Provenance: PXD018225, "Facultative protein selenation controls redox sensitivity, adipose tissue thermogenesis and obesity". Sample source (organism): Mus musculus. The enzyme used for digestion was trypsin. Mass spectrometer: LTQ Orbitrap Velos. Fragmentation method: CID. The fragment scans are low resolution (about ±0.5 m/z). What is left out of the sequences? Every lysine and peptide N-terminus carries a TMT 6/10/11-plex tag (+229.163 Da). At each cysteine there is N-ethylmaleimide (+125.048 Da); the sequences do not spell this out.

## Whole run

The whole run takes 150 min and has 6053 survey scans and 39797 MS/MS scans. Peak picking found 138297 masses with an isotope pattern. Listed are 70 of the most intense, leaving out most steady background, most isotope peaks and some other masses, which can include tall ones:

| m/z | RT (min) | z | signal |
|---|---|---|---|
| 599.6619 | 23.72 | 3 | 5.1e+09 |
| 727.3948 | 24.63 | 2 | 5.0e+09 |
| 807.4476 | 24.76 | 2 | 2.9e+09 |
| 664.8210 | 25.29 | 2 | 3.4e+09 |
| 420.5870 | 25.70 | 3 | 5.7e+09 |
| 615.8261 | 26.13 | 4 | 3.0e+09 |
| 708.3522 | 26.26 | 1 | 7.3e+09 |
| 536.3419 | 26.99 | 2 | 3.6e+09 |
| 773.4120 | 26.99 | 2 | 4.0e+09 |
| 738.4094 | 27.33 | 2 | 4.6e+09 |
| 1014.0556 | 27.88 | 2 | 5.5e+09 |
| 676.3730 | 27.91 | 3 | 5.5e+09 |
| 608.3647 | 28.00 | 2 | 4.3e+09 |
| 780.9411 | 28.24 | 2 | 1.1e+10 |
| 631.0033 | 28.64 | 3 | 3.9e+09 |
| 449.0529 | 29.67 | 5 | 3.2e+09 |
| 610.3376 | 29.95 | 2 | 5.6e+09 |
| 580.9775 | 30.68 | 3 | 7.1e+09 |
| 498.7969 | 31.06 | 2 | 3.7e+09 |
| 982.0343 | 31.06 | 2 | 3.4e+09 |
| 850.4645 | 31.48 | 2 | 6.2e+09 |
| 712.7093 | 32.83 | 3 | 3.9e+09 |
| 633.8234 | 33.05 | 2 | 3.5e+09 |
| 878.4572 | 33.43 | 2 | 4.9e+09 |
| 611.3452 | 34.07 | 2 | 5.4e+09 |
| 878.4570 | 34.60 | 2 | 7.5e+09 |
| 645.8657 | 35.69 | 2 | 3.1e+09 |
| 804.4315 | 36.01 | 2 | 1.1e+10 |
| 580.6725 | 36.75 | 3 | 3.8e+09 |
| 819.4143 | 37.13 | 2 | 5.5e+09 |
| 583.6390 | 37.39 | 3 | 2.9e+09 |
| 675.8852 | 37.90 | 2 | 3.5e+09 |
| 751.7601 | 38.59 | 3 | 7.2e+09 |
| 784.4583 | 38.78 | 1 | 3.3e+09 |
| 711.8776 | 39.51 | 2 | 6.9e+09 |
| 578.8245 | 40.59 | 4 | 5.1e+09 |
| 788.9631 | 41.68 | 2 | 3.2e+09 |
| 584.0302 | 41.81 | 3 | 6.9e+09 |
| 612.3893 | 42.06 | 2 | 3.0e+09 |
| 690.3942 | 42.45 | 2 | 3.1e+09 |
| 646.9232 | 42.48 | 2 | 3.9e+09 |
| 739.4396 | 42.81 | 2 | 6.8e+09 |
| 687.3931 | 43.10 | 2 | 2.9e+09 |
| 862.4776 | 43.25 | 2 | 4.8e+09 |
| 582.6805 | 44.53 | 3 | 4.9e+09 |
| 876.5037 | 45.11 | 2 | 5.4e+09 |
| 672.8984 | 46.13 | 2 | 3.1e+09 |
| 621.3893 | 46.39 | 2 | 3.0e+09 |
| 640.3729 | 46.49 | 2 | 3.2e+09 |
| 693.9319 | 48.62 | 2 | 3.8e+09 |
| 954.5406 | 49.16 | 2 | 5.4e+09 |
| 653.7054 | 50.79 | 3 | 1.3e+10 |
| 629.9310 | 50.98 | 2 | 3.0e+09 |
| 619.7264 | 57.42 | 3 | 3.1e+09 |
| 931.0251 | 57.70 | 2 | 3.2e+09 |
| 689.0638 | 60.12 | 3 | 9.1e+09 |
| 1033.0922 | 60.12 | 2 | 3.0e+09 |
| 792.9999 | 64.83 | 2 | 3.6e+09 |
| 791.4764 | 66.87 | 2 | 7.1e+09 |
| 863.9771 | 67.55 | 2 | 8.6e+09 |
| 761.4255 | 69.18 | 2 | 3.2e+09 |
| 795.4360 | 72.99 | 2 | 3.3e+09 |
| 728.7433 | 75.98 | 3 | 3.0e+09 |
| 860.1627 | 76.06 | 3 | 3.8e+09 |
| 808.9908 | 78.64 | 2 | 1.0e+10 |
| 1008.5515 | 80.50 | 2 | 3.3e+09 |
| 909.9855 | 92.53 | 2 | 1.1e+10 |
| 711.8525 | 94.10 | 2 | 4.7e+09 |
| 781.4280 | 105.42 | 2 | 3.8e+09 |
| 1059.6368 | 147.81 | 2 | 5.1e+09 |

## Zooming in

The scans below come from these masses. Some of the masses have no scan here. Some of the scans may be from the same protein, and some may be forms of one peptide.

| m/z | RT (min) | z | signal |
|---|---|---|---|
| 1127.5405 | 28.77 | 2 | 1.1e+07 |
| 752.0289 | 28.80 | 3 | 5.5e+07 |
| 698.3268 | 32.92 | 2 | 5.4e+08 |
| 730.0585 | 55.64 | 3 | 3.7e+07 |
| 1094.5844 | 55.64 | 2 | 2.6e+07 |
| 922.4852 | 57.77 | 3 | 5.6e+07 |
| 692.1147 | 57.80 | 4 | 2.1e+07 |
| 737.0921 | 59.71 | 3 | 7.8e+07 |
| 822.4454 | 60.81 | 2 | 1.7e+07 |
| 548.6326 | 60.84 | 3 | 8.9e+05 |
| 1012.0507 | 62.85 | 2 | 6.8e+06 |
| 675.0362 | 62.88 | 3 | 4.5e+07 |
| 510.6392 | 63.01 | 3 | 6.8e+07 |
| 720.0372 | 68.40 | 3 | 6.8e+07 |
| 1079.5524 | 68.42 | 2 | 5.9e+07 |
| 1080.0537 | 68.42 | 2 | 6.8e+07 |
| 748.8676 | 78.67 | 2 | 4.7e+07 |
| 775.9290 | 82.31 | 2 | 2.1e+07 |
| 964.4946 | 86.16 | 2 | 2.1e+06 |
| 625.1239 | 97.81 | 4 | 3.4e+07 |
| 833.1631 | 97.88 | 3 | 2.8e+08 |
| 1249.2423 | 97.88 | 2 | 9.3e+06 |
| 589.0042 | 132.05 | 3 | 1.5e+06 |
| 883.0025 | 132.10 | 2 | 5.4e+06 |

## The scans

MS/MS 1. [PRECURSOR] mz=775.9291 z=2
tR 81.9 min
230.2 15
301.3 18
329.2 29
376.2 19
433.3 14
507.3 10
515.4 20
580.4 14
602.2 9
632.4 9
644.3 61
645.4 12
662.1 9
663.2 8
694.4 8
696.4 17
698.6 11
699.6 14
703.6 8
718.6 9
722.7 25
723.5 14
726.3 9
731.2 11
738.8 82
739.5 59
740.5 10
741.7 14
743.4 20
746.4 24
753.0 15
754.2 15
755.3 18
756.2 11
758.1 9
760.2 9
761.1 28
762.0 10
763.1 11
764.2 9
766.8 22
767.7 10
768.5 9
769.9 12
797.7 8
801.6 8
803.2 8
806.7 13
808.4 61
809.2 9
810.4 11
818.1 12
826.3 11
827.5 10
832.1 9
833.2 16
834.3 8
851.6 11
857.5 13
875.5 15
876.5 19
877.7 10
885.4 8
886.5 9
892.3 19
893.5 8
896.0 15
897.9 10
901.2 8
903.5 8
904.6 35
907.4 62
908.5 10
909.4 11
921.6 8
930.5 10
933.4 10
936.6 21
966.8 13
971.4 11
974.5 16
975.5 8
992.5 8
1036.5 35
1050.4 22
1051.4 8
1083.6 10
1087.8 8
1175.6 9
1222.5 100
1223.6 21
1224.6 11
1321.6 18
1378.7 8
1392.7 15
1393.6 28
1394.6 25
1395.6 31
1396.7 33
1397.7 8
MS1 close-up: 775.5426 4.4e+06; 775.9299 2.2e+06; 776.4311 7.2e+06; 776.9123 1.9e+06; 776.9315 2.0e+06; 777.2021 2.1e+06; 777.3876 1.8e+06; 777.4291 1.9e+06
Fragment matches:
b1 329.2
y1 376.2
y2 433.3
b2 515.4
y3 580.4
b3 644.3
b3 M+1 645.4
b4 743.4
precursor-18^2 766.8
y4 808.4
y5 907.4
y5 M+1 908.5
b5 971.4
y6 1036.5
b7 1175.6
y7 1222.5
y7 M+1 1223.6
ID: VWEVCFGK
Match confidence: 99%
Protein: Transducin beta-like protein 2 (Tbl2, Q9R099)

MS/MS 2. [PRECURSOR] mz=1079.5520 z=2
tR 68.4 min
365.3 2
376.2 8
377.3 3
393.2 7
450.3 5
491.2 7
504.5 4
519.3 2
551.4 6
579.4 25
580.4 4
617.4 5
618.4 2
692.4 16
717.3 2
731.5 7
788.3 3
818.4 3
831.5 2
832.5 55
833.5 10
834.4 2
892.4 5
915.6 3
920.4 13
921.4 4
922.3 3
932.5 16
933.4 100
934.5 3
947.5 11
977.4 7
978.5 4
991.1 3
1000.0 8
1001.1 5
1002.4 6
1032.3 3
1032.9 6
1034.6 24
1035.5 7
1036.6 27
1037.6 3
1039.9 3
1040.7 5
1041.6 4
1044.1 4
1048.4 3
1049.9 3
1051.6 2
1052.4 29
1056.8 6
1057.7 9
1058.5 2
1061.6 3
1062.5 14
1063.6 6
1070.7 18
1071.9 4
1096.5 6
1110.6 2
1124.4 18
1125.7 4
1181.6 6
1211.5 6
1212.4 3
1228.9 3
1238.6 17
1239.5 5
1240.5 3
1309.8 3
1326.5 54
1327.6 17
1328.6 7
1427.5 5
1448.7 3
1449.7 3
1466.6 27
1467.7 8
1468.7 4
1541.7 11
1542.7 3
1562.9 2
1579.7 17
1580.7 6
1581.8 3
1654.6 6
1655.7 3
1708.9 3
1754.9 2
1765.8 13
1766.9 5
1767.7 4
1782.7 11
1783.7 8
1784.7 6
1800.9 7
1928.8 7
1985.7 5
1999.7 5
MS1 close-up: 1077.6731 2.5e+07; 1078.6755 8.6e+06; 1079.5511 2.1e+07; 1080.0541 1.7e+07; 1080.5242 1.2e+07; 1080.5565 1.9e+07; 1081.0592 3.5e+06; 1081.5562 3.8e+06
Fragment matches:
a1 365.3
y1 376.2
y1 M+1 377.3
b1 393.2
b2 450.3
a3 551.4
b3 579.4
b3 M+1 580.4
y3 617.4
y3 M+1 618.4
b4 692.4
y4 731.5
y5 832.5
y5 M+1 833.5
a5 892.4
b5 920.4
b5 M+1 921.4
y6 947.5
b6 977.4
b6 M+1 978.5
y7 1034.6
y7 M+1 1035.5
precursor-18^2 1070.7
a7 1096.5
b7 1124.4
y8 1181.6
b8 1211.5
b8 M+1 1212.4
y9 1238.6
y9 M+1 1239.5
b9 1326.5
b9 M+1 1327.6
b10 1427.5
y10-18 1448.7
y10-17 1449.7
y10 1466.6
y10 M+1 1467.7
b11 1541.7
b11 M+1 1542.7
y11 1579.7
y11 M+1 1580.7
b12 1654.6
b12 M+1 1655.7
y12 1708.9
y13 or b13-17 1765.8
b13 1782.7
b13 M+1 1783.7
ID: YGEICGFSDTNLQK
Match confidence: 99%
Protein: NLR family member X1 (Nlrx1, Q3TL44)

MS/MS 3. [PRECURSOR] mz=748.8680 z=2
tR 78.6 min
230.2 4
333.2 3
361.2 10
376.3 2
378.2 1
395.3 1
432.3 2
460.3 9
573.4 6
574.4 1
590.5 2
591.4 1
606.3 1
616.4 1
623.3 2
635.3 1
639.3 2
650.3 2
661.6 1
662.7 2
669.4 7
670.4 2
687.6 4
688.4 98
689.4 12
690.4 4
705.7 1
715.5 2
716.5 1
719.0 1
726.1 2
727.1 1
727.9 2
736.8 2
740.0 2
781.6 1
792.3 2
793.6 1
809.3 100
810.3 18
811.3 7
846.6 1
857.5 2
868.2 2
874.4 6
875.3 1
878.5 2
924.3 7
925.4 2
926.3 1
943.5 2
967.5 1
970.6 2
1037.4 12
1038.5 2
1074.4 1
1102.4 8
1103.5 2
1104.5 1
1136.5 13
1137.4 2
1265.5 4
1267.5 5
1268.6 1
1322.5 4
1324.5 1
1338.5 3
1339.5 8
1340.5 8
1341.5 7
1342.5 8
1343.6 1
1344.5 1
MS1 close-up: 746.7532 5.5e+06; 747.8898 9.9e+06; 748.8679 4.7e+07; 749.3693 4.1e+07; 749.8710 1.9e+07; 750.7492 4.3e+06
Fragment matches:
a1 333.2
b1 361.2
b2 460.3
b3 573.4
b3 M+1 574.4
y4 623.3
b4 688.4
b4 M+1 689.4
precursor-18^2 740.0
y5-17 792.3
y5 809.3
y5 M+1 810.3
b5-17 857.5
b5 874.4
b5 M+1 875.3
y6 924.3
y6 M+1 925.4
y7 1037.4
y7 M+1 1038.5
b6 1102.4
b6 M+1 1103.5
y8 1136.5
y8 M+1 1137.4
b7 1265.5
b8 1322.5
ID: MVLDWCYGR
Match confidence: 99%
Protein: NLR family member X1 (Nlrx1, Q3TL44)

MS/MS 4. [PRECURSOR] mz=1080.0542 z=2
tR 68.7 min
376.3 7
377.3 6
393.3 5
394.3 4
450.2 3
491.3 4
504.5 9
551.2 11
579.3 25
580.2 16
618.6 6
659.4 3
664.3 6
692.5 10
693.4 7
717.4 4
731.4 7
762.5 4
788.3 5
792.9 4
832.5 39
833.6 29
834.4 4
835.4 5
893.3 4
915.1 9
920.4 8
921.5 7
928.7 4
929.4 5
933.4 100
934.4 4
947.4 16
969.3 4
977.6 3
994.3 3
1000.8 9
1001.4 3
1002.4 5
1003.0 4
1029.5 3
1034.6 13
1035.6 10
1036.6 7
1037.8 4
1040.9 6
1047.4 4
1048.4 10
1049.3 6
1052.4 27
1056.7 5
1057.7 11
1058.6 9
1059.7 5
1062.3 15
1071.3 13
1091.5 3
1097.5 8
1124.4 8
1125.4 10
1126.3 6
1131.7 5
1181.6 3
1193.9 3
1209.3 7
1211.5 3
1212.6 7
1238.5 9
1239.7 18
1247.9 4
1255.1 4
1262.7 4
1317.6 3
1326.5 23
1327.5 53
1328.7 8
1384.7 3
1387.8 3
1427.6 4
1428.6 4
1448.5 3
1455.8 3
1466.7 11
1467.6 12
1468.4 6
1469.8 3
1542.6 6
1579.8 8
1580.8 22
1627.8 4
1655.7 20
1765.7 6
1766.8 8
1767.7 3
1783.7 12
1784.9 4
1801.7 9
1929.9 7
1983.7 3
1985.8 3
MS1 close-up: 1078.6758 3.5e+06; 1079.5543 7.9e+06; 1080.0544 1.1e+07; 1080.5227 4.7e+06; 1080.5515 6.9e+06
Fragment matches:
y1 376.3
b1 393.3
b2 450.2
y2 504.5
a3 551.2
b3 579.3
a4 664.3
b4 692.5
y4 731.4
y5 832.5
b5 920.4
y6-18 929.4
y6 947.4
y7 1034.6
y7 M+1 1035.6
b7 1124.4
y8 1181.6
b8 1211.5
y9 1238.5
b9 1326.5
b10 1427.6
b10 M+1 1428.6
y10 1466.7
y10 M+1 1467.6
y11 1579.8
b13-17 1765.7
ID: YGEICGFSDTNLQK as its M+1 isotope
Match confidence: 99%
Protein: NLR family member X1 (Nlrx1, Q3TL44)

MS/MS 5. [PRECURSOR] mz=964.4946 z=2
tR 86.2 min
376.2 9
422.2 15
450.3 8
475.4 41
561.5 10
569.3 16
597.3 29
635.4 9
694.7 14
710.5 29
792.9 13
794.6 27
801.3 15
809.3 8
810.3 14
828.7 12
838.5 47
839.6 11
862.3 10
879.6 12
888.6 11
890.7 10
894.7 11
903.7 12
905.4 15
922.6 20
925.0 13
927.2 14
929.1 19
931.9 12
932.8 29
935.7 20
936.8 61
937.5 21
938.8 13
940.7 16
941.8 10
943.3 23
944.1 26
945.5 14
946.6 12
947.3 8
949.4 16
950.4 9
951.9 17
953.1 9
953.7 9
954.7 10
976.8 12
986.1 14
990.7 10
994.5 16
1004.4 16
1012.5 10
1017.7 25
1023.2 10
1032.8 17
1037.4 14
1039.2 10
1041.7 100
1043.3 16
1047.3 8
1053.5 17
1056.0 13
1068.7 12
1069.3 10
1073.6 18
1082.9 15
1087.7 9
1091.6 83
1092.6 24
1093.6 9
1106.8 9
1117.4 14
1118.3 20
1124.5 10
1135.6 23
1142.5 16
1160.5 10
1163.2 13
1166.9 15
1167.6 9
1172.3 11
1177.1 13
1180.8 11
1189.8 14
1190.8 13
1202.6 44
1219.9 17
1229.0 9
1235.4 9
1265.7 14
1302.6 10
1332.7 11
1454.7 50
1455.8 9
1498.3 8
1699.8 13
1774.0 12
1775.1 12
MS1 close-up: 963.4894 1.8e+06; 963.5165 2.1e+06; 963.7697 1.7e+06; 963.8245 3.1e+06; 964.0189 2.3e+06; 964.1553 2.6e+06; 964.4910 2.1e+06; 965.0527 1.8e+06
Fragment matches: -
ID: no confident match

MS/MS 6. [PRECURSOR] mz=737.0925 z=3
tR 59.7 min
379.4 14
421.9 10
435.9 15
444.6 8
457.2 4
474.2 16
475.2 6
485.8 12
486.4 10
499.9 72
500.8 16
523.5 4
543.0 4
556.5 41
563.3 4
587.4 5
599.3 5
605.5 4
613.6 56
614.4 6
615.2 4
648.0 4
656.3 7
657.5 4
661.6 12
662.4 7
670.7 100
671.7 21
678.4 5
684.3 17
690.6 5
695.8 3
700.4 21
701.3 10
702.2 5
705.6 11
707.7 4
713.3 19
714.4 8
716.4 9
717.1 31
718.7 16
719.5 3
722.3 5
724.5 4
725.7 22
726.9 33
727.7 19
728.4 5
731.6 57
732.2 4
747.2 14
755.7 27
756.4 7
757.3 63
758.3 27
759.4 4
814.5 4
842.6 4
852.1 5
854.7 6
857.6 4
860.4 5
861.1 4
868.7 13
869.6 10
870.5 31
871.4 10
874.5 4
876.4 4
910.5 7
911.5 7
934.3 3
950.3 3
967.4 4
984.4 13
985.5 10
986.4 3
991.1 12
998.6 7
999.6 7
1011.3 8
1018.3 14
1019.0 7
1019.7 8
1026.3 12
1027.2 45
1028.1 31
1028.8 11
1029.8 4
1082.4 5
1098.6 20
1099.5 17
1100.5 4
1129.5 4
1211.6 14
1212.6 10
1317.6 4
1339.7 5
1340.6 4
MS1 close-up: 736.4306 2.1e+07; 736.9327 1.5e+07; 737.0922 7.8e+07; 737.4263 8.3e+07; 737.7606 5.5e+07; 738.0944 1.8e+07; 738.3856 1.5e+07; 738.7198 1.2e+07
Fragment matches:
b3^2 or y6^2 379.4
y7^2 or b4^2 435.9
y3 474.2
y3 M+1 475.2
b5^2 499.9
b6^2 556.5
b1 587.4
b7^2 613.6
b8-18^2 or y11-18^2 661.6
b8^2 or y11^2 670.7
b2 or y5 700.4
y12^2 or b9^2 726.9
b10^2 or y13^2 755.7
y6 757.3
y6 M+1 758.3
b12^2 868.7
y7 870.5
y7 M+1 871.4
y8 984.4
y8 M+1 985.5
b5 998.6
b14^2 1018.3
y9 1098.6
y9 M+1 1099.5
y10 1211.6
y10 M+1 1212.6
ID: KLGLQLNNLGPEACR
Match confidence: 99%
Protein: NLR family member X1 (Nlrx1, Q3TL44)

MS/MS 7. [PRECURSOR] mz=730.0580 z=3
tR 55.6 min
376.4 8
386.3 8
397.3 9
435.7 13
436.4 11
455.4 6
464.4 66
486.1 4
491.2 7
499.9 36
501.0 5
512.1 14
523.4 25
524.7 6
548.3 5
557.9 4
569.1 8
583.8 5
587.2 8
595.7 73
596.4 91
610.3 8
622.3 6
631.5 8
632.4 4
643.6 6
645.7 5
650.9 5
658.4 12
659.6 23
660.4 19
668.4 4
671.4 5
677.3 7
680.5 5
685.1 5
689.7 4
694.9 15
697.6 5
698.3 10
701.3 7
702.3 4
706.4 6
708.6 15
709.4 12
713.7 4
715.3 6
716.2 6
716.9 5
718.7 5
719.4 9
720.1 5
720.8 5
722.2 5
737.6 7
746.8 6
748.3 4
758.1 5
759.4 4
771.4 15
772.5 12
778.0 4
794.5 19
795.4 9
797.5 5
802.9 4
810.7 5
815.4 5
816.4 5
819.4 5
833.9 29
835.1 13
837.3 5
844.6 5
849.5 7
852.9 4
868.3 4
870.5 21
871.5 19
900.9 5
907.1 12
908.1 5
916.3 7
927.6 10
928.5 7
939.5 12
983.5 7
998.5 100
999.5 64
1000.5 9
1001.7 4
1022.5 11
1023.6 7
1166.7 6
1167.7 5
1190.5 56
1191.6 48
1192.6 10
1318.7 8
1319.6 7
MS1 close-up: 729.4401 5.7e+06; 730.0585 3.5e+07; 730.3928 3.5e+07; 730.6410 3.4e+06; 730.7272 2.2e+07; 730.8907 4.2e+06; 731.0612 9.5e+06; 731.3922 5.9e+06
Fragment matches:
b7^2 435.7
b8^2 464.4
b9^2 499.9
y2 523.4
b10^2 548.3
b11^2 583.8
y8^2 595.7
y3 622.3
y9^2 631.5
b5 658.4
y10^2 659.6
b12^2 698.3
y4-18 719.4
b6 771.4
y5 or y13^2 794.5
b15^2 833.9
b7 870.5
b16^2 907.1
b8 927.6
b8 M+1 928.5
b9 998.5
b9 M+1 999.5
y6 1022.5
y6 M+1 1023.6
b11 1166.7
b11 M+1 1167.7
y8 1190.5
y8 M+1 1191.6
ID: NVGTGLVGAPACGDVM(+15.99)K
Match confidence: 99%
Protein: Iron-sulfur cluster assembly enzyme ISCU (Iscu, Q9D7P6)

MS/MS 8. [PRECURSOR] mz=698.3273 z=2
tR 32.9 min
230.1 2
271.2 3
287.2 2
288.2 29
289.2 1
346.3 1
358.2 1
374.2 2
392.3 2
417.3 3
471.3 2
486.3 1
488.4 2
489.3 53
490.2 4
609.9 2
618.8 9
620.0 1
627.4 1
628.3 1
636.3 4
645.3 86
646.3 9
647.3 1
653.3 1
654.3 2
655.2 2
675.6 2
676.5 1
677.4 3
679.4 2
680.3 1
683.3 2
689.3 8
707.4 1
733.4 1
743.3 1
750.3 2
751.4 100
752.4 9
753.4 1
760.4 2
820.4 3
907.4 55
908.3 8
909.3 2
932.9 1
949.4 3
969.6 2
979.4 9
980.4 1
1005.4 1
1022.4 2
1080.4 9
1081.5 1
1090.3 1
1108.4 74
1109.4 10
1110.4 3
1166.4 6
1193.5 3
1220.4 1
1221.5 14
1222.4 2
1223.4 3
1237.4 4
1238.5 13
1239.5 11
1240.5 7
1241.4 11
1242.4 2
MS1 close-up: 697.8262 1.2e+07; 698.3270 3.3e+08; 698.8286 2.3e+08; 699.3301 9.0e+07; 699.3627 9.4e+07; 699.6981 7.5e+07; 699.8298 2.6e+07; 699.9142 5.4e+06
Fragment matches:
y2-17 271.2
b1 287.2
y2 288.2
y3 417.3
b3 489.3
b3 M+1 490.2
b4 636.3
y4 645.3
y4 M+1 646.3
precursor-18^2 689.3
b5 751.4
b5 M+1 752.4
y5 760.4
y6 907.4
y6 M+1 908.3
b6 979.4
b6 M+1 980.4
y7 1022.4
a7 1080.4
b7 1108.4
y8 1109.4
y8 M+1 1110.4
a8 1193.5
b8 1221.5
b8 M+1 1222.4
ID: GSDFDCELR
Match confidence: 99%
Protein: Heterogeneous nuclear ribonucleoprotein K (Hnrnpk, P61979)

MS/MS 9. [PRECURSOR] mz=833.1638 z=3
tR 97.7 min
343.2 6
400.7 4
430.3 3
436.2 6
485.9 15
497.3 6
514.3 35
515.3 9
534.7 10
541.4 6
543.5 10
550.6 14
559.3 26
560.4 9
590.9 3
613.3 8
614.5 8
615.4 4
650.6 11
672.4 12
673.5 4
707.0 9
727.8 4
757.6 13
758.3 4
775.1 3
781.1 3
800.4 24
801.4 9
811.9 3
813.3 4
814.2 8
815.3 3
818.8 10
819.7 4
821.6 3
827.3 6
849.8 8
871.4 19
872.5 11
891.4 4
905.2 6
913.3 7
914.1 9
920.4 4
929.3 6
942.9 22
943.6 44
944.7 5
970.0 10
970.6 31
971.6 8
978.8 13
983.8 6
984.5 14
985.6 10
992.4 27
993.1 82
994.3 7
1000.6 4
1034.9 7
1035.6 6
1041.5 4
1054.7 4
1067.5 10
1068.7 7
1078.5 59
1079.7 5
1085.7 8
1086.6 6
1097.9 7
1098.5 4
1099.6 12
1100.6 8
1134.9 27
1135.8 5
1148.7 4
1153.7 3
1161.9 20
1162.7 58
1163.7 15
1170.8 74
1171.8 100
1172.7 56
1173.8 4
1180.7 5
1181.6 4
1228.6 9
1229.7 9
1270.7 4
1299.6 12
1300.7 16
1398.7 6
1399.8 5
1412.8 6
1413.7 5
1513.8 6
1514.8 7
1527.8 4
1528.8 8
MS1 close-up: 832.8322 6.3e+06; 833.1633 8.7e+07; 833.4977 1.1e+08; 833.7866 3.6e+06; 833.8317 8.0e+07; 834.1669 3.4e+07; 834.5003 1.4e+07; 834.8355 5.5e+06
Fragment matches:
b1 343.2
b2 430.3
y6^2 485.9
y4 514.3
y4 M+1 515.3
y7^2 550.6
b3 559.3
b3 M+1 560.4
y5 613.3
y9^2 650.6
b4 672.4
b4 M+1 673.5
y10^2 707.0
y11^2 757.6
b5 800.4
b5 M+1 801.4
y12^2 814.2
y13^2 849.8
b6 871.4
b6 M+1 872.5
b13^2 942.9
y15^2 970.0
y6 970.6
y6 M+1 971.6
b7 984.5
b7 M+1 985.6
b14^2 993.1
b8-18 1067.5
y17^2 1078.5
b8 1085.7
b8 M+1 1086.6
y7 1099.6
y7 M+1 1100.6
b9-18 1180.7
y8 1228.6
y8 M+1 1229.7
y9 1299.6
b11 1398.7
b11 M+1 1399.8
y10 1412.8
y10 M+1 1413.7
y11 1513.8
b12 1527.8
ID: LSEIQALTLAEEKVPLER
Match confidence: 99%
Protein: Protein arginine methyltransferase NDUFAF7, mitochondrial (Ndufaf7, Q9CWG8)

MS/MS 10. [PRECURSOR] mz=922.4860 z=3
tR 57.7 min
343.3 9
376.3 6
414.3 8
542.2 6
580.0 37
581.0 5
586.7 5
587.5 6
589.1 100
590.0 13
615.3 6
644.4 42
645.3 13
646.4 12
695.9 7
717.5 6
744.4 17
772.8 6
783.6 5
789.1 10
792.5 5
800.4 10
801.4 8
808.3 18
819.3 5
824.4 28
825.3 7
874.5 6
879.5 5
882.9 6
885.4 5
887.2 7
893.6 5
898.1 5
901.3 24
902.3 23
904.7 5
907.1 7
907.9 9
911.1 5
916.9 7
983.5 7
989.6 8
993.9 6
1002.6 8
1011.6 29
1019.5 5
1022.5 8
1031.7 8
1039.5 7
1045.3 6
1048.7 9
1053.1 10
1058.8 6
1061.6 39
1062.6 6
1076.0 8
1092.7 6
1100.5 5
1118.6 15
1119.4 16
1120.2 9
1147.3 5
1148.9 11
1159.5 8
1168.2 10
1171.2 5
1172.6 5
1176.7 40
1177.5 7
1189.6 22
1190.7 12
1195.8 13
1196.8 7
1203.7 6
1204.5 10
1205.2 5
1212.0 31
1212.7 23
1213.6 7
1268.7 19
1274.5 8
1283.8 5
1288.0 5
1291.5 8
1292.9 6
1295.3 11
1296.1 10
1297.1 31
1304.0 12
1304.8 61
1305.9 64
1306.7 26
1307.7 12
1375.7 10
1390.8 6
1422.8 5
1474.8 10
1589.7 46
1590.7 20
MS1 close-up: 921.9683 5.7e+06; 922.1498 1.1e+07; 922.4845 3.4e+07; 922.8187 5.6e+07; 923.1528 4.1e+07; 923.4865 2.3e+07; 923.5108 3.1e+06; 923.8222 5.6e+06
Fragment matches:
b1 343.3
y1 376.3
b2 414.3
y8^2 589.1
b4 615.3
y4 644.4
y4 M+1 645.3
y10^2 695.9
b5 744.4
y11^2 789.1
y5 800.4
y12^2 824.4
b7-17 885.4
y6 901.3
b8 989.6
y16^2 1011.6
y7 1048.7
b17^2 1061.6
y17^2 1076.0
b9-18 1100.5
b9 1118.6
y18^2 1119.4
y8 1176.7
y8 M+1 1177.5
b10 1189.6
b10 M+1 1190.7
b20^2 1195.8
y20^2 1212.0
b11 1375.7
y10 1390.8
b12 1474.8
b13 1589.7
b13 M+1 1590.7
ID: LANSEGTSEAWVDQFTRPGNK
Match confidence: 99%
Protein: Isoform 2 of Peroxisomal targeting signal 1 receptor (Pex5, O09012-2)

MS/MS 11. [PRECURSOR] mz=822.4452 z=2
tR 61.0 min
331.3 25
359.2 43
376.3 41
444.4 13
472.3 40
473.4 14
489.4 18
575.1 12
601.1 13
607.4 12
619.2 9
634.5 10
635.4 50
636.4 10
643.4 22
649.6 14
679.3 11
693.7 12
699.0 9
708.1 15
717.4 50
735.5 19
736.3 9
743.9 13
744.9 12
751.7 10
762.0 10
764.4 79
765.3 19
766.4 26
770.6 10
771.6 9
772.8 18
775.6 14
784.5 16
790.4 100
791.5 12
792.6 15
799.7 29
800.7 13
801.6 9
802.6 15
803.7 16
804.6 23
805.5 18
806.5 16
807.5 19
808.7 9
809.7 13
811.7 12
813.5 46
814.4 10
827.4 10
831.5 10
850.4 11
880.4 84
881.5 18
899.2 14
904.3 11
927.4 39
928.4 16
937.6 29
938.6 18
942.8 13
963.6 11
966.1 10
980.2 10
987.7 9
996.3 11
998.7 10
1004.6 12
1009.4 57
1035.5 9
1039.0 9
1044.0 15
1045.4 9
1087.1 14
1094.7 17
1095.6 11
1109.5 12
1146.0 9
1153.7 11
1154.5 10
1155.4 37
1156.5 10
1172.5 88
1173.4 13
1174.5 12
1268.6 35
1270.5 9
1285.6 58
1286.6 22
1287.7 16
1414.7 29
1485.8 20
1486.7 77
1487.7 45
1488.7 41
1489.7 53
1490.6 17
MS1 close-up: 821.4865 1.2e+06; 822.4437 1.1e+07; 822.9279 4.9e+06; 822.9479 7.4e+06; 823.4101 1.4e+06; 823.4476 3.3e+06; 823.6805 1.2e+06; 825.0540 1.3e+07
Fragment matches:
b1 359.2
y1 376.3
a2 444.4
b2 472.3
b2 M+1 473.4
y2 489.4
a3 607.4
b3 635.4
b3 M+1 636.4
y7^2 643.4
y3 717.4
b4 764.4
b4 M+1 765.3
precursor-18^2 813.5
y4 880.4
y4 M+1 881.5
b5 927.4
b5 M+1 928.4
y5 1009.4
b6 1155.4
b6 M+1 1156.5
y6 1172.5
y6 M+1 1173.4
b7 1268.6
y7 1285.6
y7 M+1 1286.6
ID: ELYEYCIK
Match confidence: 99%
Protein: Protein BUD31 homolog (Bud31, Q6PGH1)

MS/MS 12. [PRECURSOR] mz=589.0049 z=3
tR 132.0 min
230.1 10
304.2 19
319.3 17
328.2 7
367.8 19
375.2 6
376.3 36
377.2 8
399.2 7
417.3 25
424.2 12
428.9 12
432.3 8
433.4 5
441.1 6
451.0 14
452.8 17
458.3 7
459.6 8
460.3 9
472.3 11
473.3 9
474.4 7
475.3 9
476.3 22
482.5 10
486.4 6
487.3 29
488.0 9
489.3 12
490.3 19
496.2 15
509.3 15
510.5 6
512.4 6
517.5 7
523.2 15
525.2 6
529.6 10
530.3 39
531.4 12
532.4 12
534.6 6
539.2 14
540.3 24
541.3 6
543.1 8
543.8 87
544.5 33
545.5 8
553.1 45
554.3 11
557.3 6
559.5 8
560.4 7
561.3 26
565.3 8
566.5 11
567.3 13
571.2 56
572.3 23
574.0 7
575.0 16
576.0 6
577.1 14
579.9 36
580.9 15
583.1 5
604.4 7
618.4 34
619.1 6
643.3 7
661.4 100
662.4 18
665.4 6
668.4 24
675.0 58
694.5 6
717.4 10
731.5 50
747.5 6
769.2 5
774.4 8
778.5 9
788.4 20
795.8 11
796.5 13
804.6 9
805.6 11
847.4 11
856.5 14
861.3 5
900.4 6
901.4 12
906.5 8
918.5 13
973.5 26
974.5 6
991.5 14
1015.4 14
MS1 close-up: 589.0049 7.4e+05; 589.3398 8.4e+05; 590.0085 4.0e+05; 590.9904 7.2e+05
Fragment matches:
y2 304.2
y3-18 399.2
y3 417.3
b6^2 452.8
b7^2 496.2
y4 530.3
y4 M+1 531.4
b2 540.3
b2 M+1 541.3
b8-18^2 543.8
b8^2 553.1
b9^2 618.4
y5 661.4
y5 M+1 662.4
b10^2 675.0
b11^2 731.5
y6 774.4
b5 847.4
y8 918.5
b7 991.5
ID: YFPPLGSIMILER
Match confidence: 99%
Protein: Polynucleotide 5'-hydroxyl-kinase NOL9 (Nol9, Q3TZX8)

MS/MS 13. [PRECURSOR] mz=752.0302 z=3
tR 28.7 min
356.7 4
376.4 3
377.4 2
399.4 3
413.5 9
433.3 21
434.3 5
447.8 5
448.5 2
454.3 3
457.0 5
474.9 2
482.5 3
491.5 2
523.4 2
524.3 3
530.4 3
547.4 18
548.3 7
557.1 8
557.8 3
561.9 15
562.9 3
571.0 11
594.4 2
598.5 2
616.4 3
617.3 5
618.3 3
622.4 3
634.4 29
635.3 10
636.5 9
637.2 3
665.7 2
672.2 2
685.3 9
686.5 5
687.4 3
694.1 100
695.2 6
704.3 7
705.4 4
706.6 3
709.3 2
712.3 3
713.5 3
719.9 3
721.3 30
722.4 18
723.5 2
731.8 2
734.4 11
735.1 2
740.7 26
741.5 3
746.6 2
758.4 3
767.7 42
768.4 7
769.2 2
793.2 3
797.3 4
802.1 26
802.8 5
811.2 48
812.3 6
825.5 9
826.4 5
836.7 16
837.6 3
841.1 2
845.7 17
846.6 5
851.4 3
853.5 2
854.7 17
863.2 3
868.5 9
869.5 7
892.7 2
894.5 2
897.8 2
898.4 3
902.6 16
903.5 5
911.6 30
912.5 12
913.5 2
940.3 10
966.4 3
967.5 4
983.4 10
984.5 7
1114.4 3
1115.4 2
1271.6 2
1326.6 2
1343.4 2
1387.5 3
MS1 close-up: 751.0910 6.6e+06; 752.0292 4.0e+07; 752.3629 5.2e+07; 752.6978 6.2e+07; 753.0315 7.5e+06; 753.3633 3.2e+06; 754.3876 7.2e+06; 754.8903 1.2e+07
Fragment matches:
y1 376.4
b6^2 413.5
y2 433.3
y2 M+1 434.3
b2 454.3
y3 547.4
y3 M+1 548.3
y8^2 557.8
b8-18^2 561.9
b8^2 571.0
y4-17 617.3
y4-17 M+1 618.3
y4 634.4
y4 M+1 635.3
b10^2 694.1
y5-17 704.3
y5-17 M+1 705.4
b5 712.3
y5 721.3
y5 M+1 722.4
b11^2 767.7
b12-18^2 802.1
b12^2 811.2
b6 825.5
b6 M+1 826.4
y6-17 851.4
b13^2 854.7
y6 868.5
b7-18 894.5
b14-18^2 902.6
b14^2 911.6
b15^2 940.3
y7 983.4
y7 M+1 984.5
b9 1271.6
ID: SHSGNISCMDFSSNGK
Match confidence: 99%
Protein: Transducin beta-like protein 2 (Tbl2, Q9R099)

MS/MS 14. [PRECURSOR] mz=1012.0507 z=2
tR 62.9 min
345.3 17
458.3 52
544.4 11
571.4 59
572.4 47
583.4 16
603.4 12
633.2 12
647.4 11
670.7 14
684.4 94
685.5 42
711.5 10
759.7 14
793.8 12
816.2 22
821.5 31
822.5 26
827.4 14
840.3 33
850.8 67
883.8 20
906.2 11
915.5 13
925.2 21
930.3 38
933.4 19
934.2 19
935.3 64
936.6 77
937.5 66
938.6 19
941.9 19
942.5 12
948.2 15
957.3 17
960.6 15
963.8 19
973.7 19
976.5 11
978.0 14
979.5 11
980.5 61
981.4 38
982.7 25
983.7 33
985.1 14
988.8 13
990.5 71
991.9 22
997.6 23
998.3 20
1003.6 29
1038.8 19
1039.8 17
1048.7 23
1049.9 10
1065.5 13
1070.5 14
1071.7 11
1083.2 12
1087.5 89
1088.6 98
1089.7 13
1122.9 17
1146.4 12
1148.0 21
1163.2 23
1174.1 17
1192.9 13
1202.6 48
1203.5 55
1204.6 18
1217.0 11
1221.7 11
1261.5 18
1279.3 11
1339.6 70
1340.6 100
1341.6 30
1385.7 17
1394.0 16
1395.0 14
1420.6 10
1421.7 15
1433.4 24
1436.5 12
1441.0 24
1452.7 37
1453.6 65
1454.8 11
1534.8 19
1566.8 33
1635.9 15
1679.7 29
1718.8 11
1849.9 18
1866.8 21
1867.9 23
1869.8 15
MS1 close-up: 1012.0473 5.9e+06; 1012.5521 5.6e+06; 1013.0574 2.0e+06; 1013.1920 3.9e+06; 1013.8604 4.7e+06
Fragment matches:
b1 345.3
b2 458.3
y8^2 544.4
b3 571.4
y5 603.4
b4 684.4
b4 M+1 685.5
b5 821.5
y13^2 840.3
b6 936.6
y8-17 1070.5
y8-17 M+1 1071.7
y8 1087.5
y9 1202.6
y10 1339.6
b9 1420.6
y11 1452.7
b12-17 1718.8
ID: DLLLHDQCQITTLR
Match confidence: 99%
Protein: NLR family member X1 (Nlrx1, Q3TL44)

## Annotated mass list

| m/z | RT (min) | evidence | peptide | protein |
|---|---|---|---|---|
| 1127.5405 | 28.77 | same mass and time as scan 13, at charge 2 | SHSGNISCMDFSSNGK | Tbl2 |
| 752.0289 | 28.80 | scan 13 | SHSGNISCMDFSSNGK | Tbl2 |
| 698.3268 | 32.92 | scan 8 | GSDFDCELR | Hnrnpk |
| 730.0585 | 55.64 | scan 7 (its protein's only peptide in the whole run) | NVGTGLVGAPACGDVM(+15.99)K | Iscu (rests on one peptide) |
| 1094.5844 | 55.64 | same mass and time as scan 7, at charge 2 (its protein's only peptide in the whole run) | NVGTGLVGAPACGDVM(+15.99)K | Iscu (rests on one peptide) |
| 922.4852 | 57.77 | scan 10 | LANSEGTSEAWVDQFTRPGNK | Pex5 |
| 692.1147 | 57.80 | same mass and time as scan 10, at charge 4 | LANSEGTSEAWVDQFTRPGNK | Pex5 |
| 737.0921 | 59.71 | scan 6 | KLGLQLNNLGPEACR | Nlrx1 |
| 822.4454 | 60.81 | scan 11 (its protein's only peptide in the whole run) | ELYEYCIK | Bud31 (rests on one peptide) |
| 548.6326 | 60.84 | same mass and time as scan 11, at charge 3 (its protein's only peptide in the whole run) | ELYEYCIK | Bud31 (rests on one peptide) |
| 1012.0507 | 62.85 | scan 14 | DLLLHDQCQITTLR | Nlrx1 |
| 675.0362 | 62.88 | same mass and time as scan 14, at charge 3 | DLLLHDQCQITTLR | Nlrx1 |
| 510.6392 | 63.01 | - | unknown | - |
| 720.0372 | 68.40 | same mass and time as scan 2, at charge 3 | YGEICGFSDTNLQK | Nlrx1 |
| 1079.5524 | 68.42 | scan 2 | YGEICGFSDTNLQK | Nlrx1 |
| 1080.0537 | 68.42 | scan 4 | YGEICGFSDTNLQK as its M+1 isotope | Nlrx1 |
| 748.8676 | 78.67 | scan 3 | MVLDWCYGR | Nlrx1 |
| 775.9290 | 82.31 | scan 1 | VWEVCFGK | Tbl2 |
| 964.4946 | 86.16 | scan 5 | unknown | - |
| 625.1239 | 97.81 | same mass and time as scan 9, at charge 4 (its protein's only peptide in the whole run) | LSEIQALTLAEEKVPLER | Ndufaf7 (rests on one peptide) |
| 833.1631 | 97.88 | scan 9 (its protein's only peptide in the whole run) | LSEIQALTLAEEKVPLER | Ndufaf7 (rests on one peptide) |
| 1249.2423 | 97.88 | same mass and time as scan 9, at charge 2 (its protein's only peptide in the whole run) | LSEIQALTLAEEKVPLER | Ndufaf7 (rests on one peptide) |
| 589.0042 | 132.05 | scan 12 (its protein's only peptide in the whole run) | YFPPLGSIMILER | Nol9 (rests on one peptide) |
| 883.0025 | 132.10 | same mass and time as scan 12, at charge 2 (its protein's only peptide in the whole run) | YFPPLGSIMILER | Nol9 (rests on one peptide) |

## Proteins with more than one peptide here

- Scans 1 and 13: 2 peptides of Transducin beta-like protein 2 (Tbl2, Q9R099). These scans cover residues 84-99 and 251-258 of its 442 residues.
- Scans 2, 3, 4, 6 and 14: 4 peptides of NLR family member X1 (Nlrx1, Q3TL44). These scans cover residues 179-187, 306-319, 754-768 and 772-785 of its 975 residues.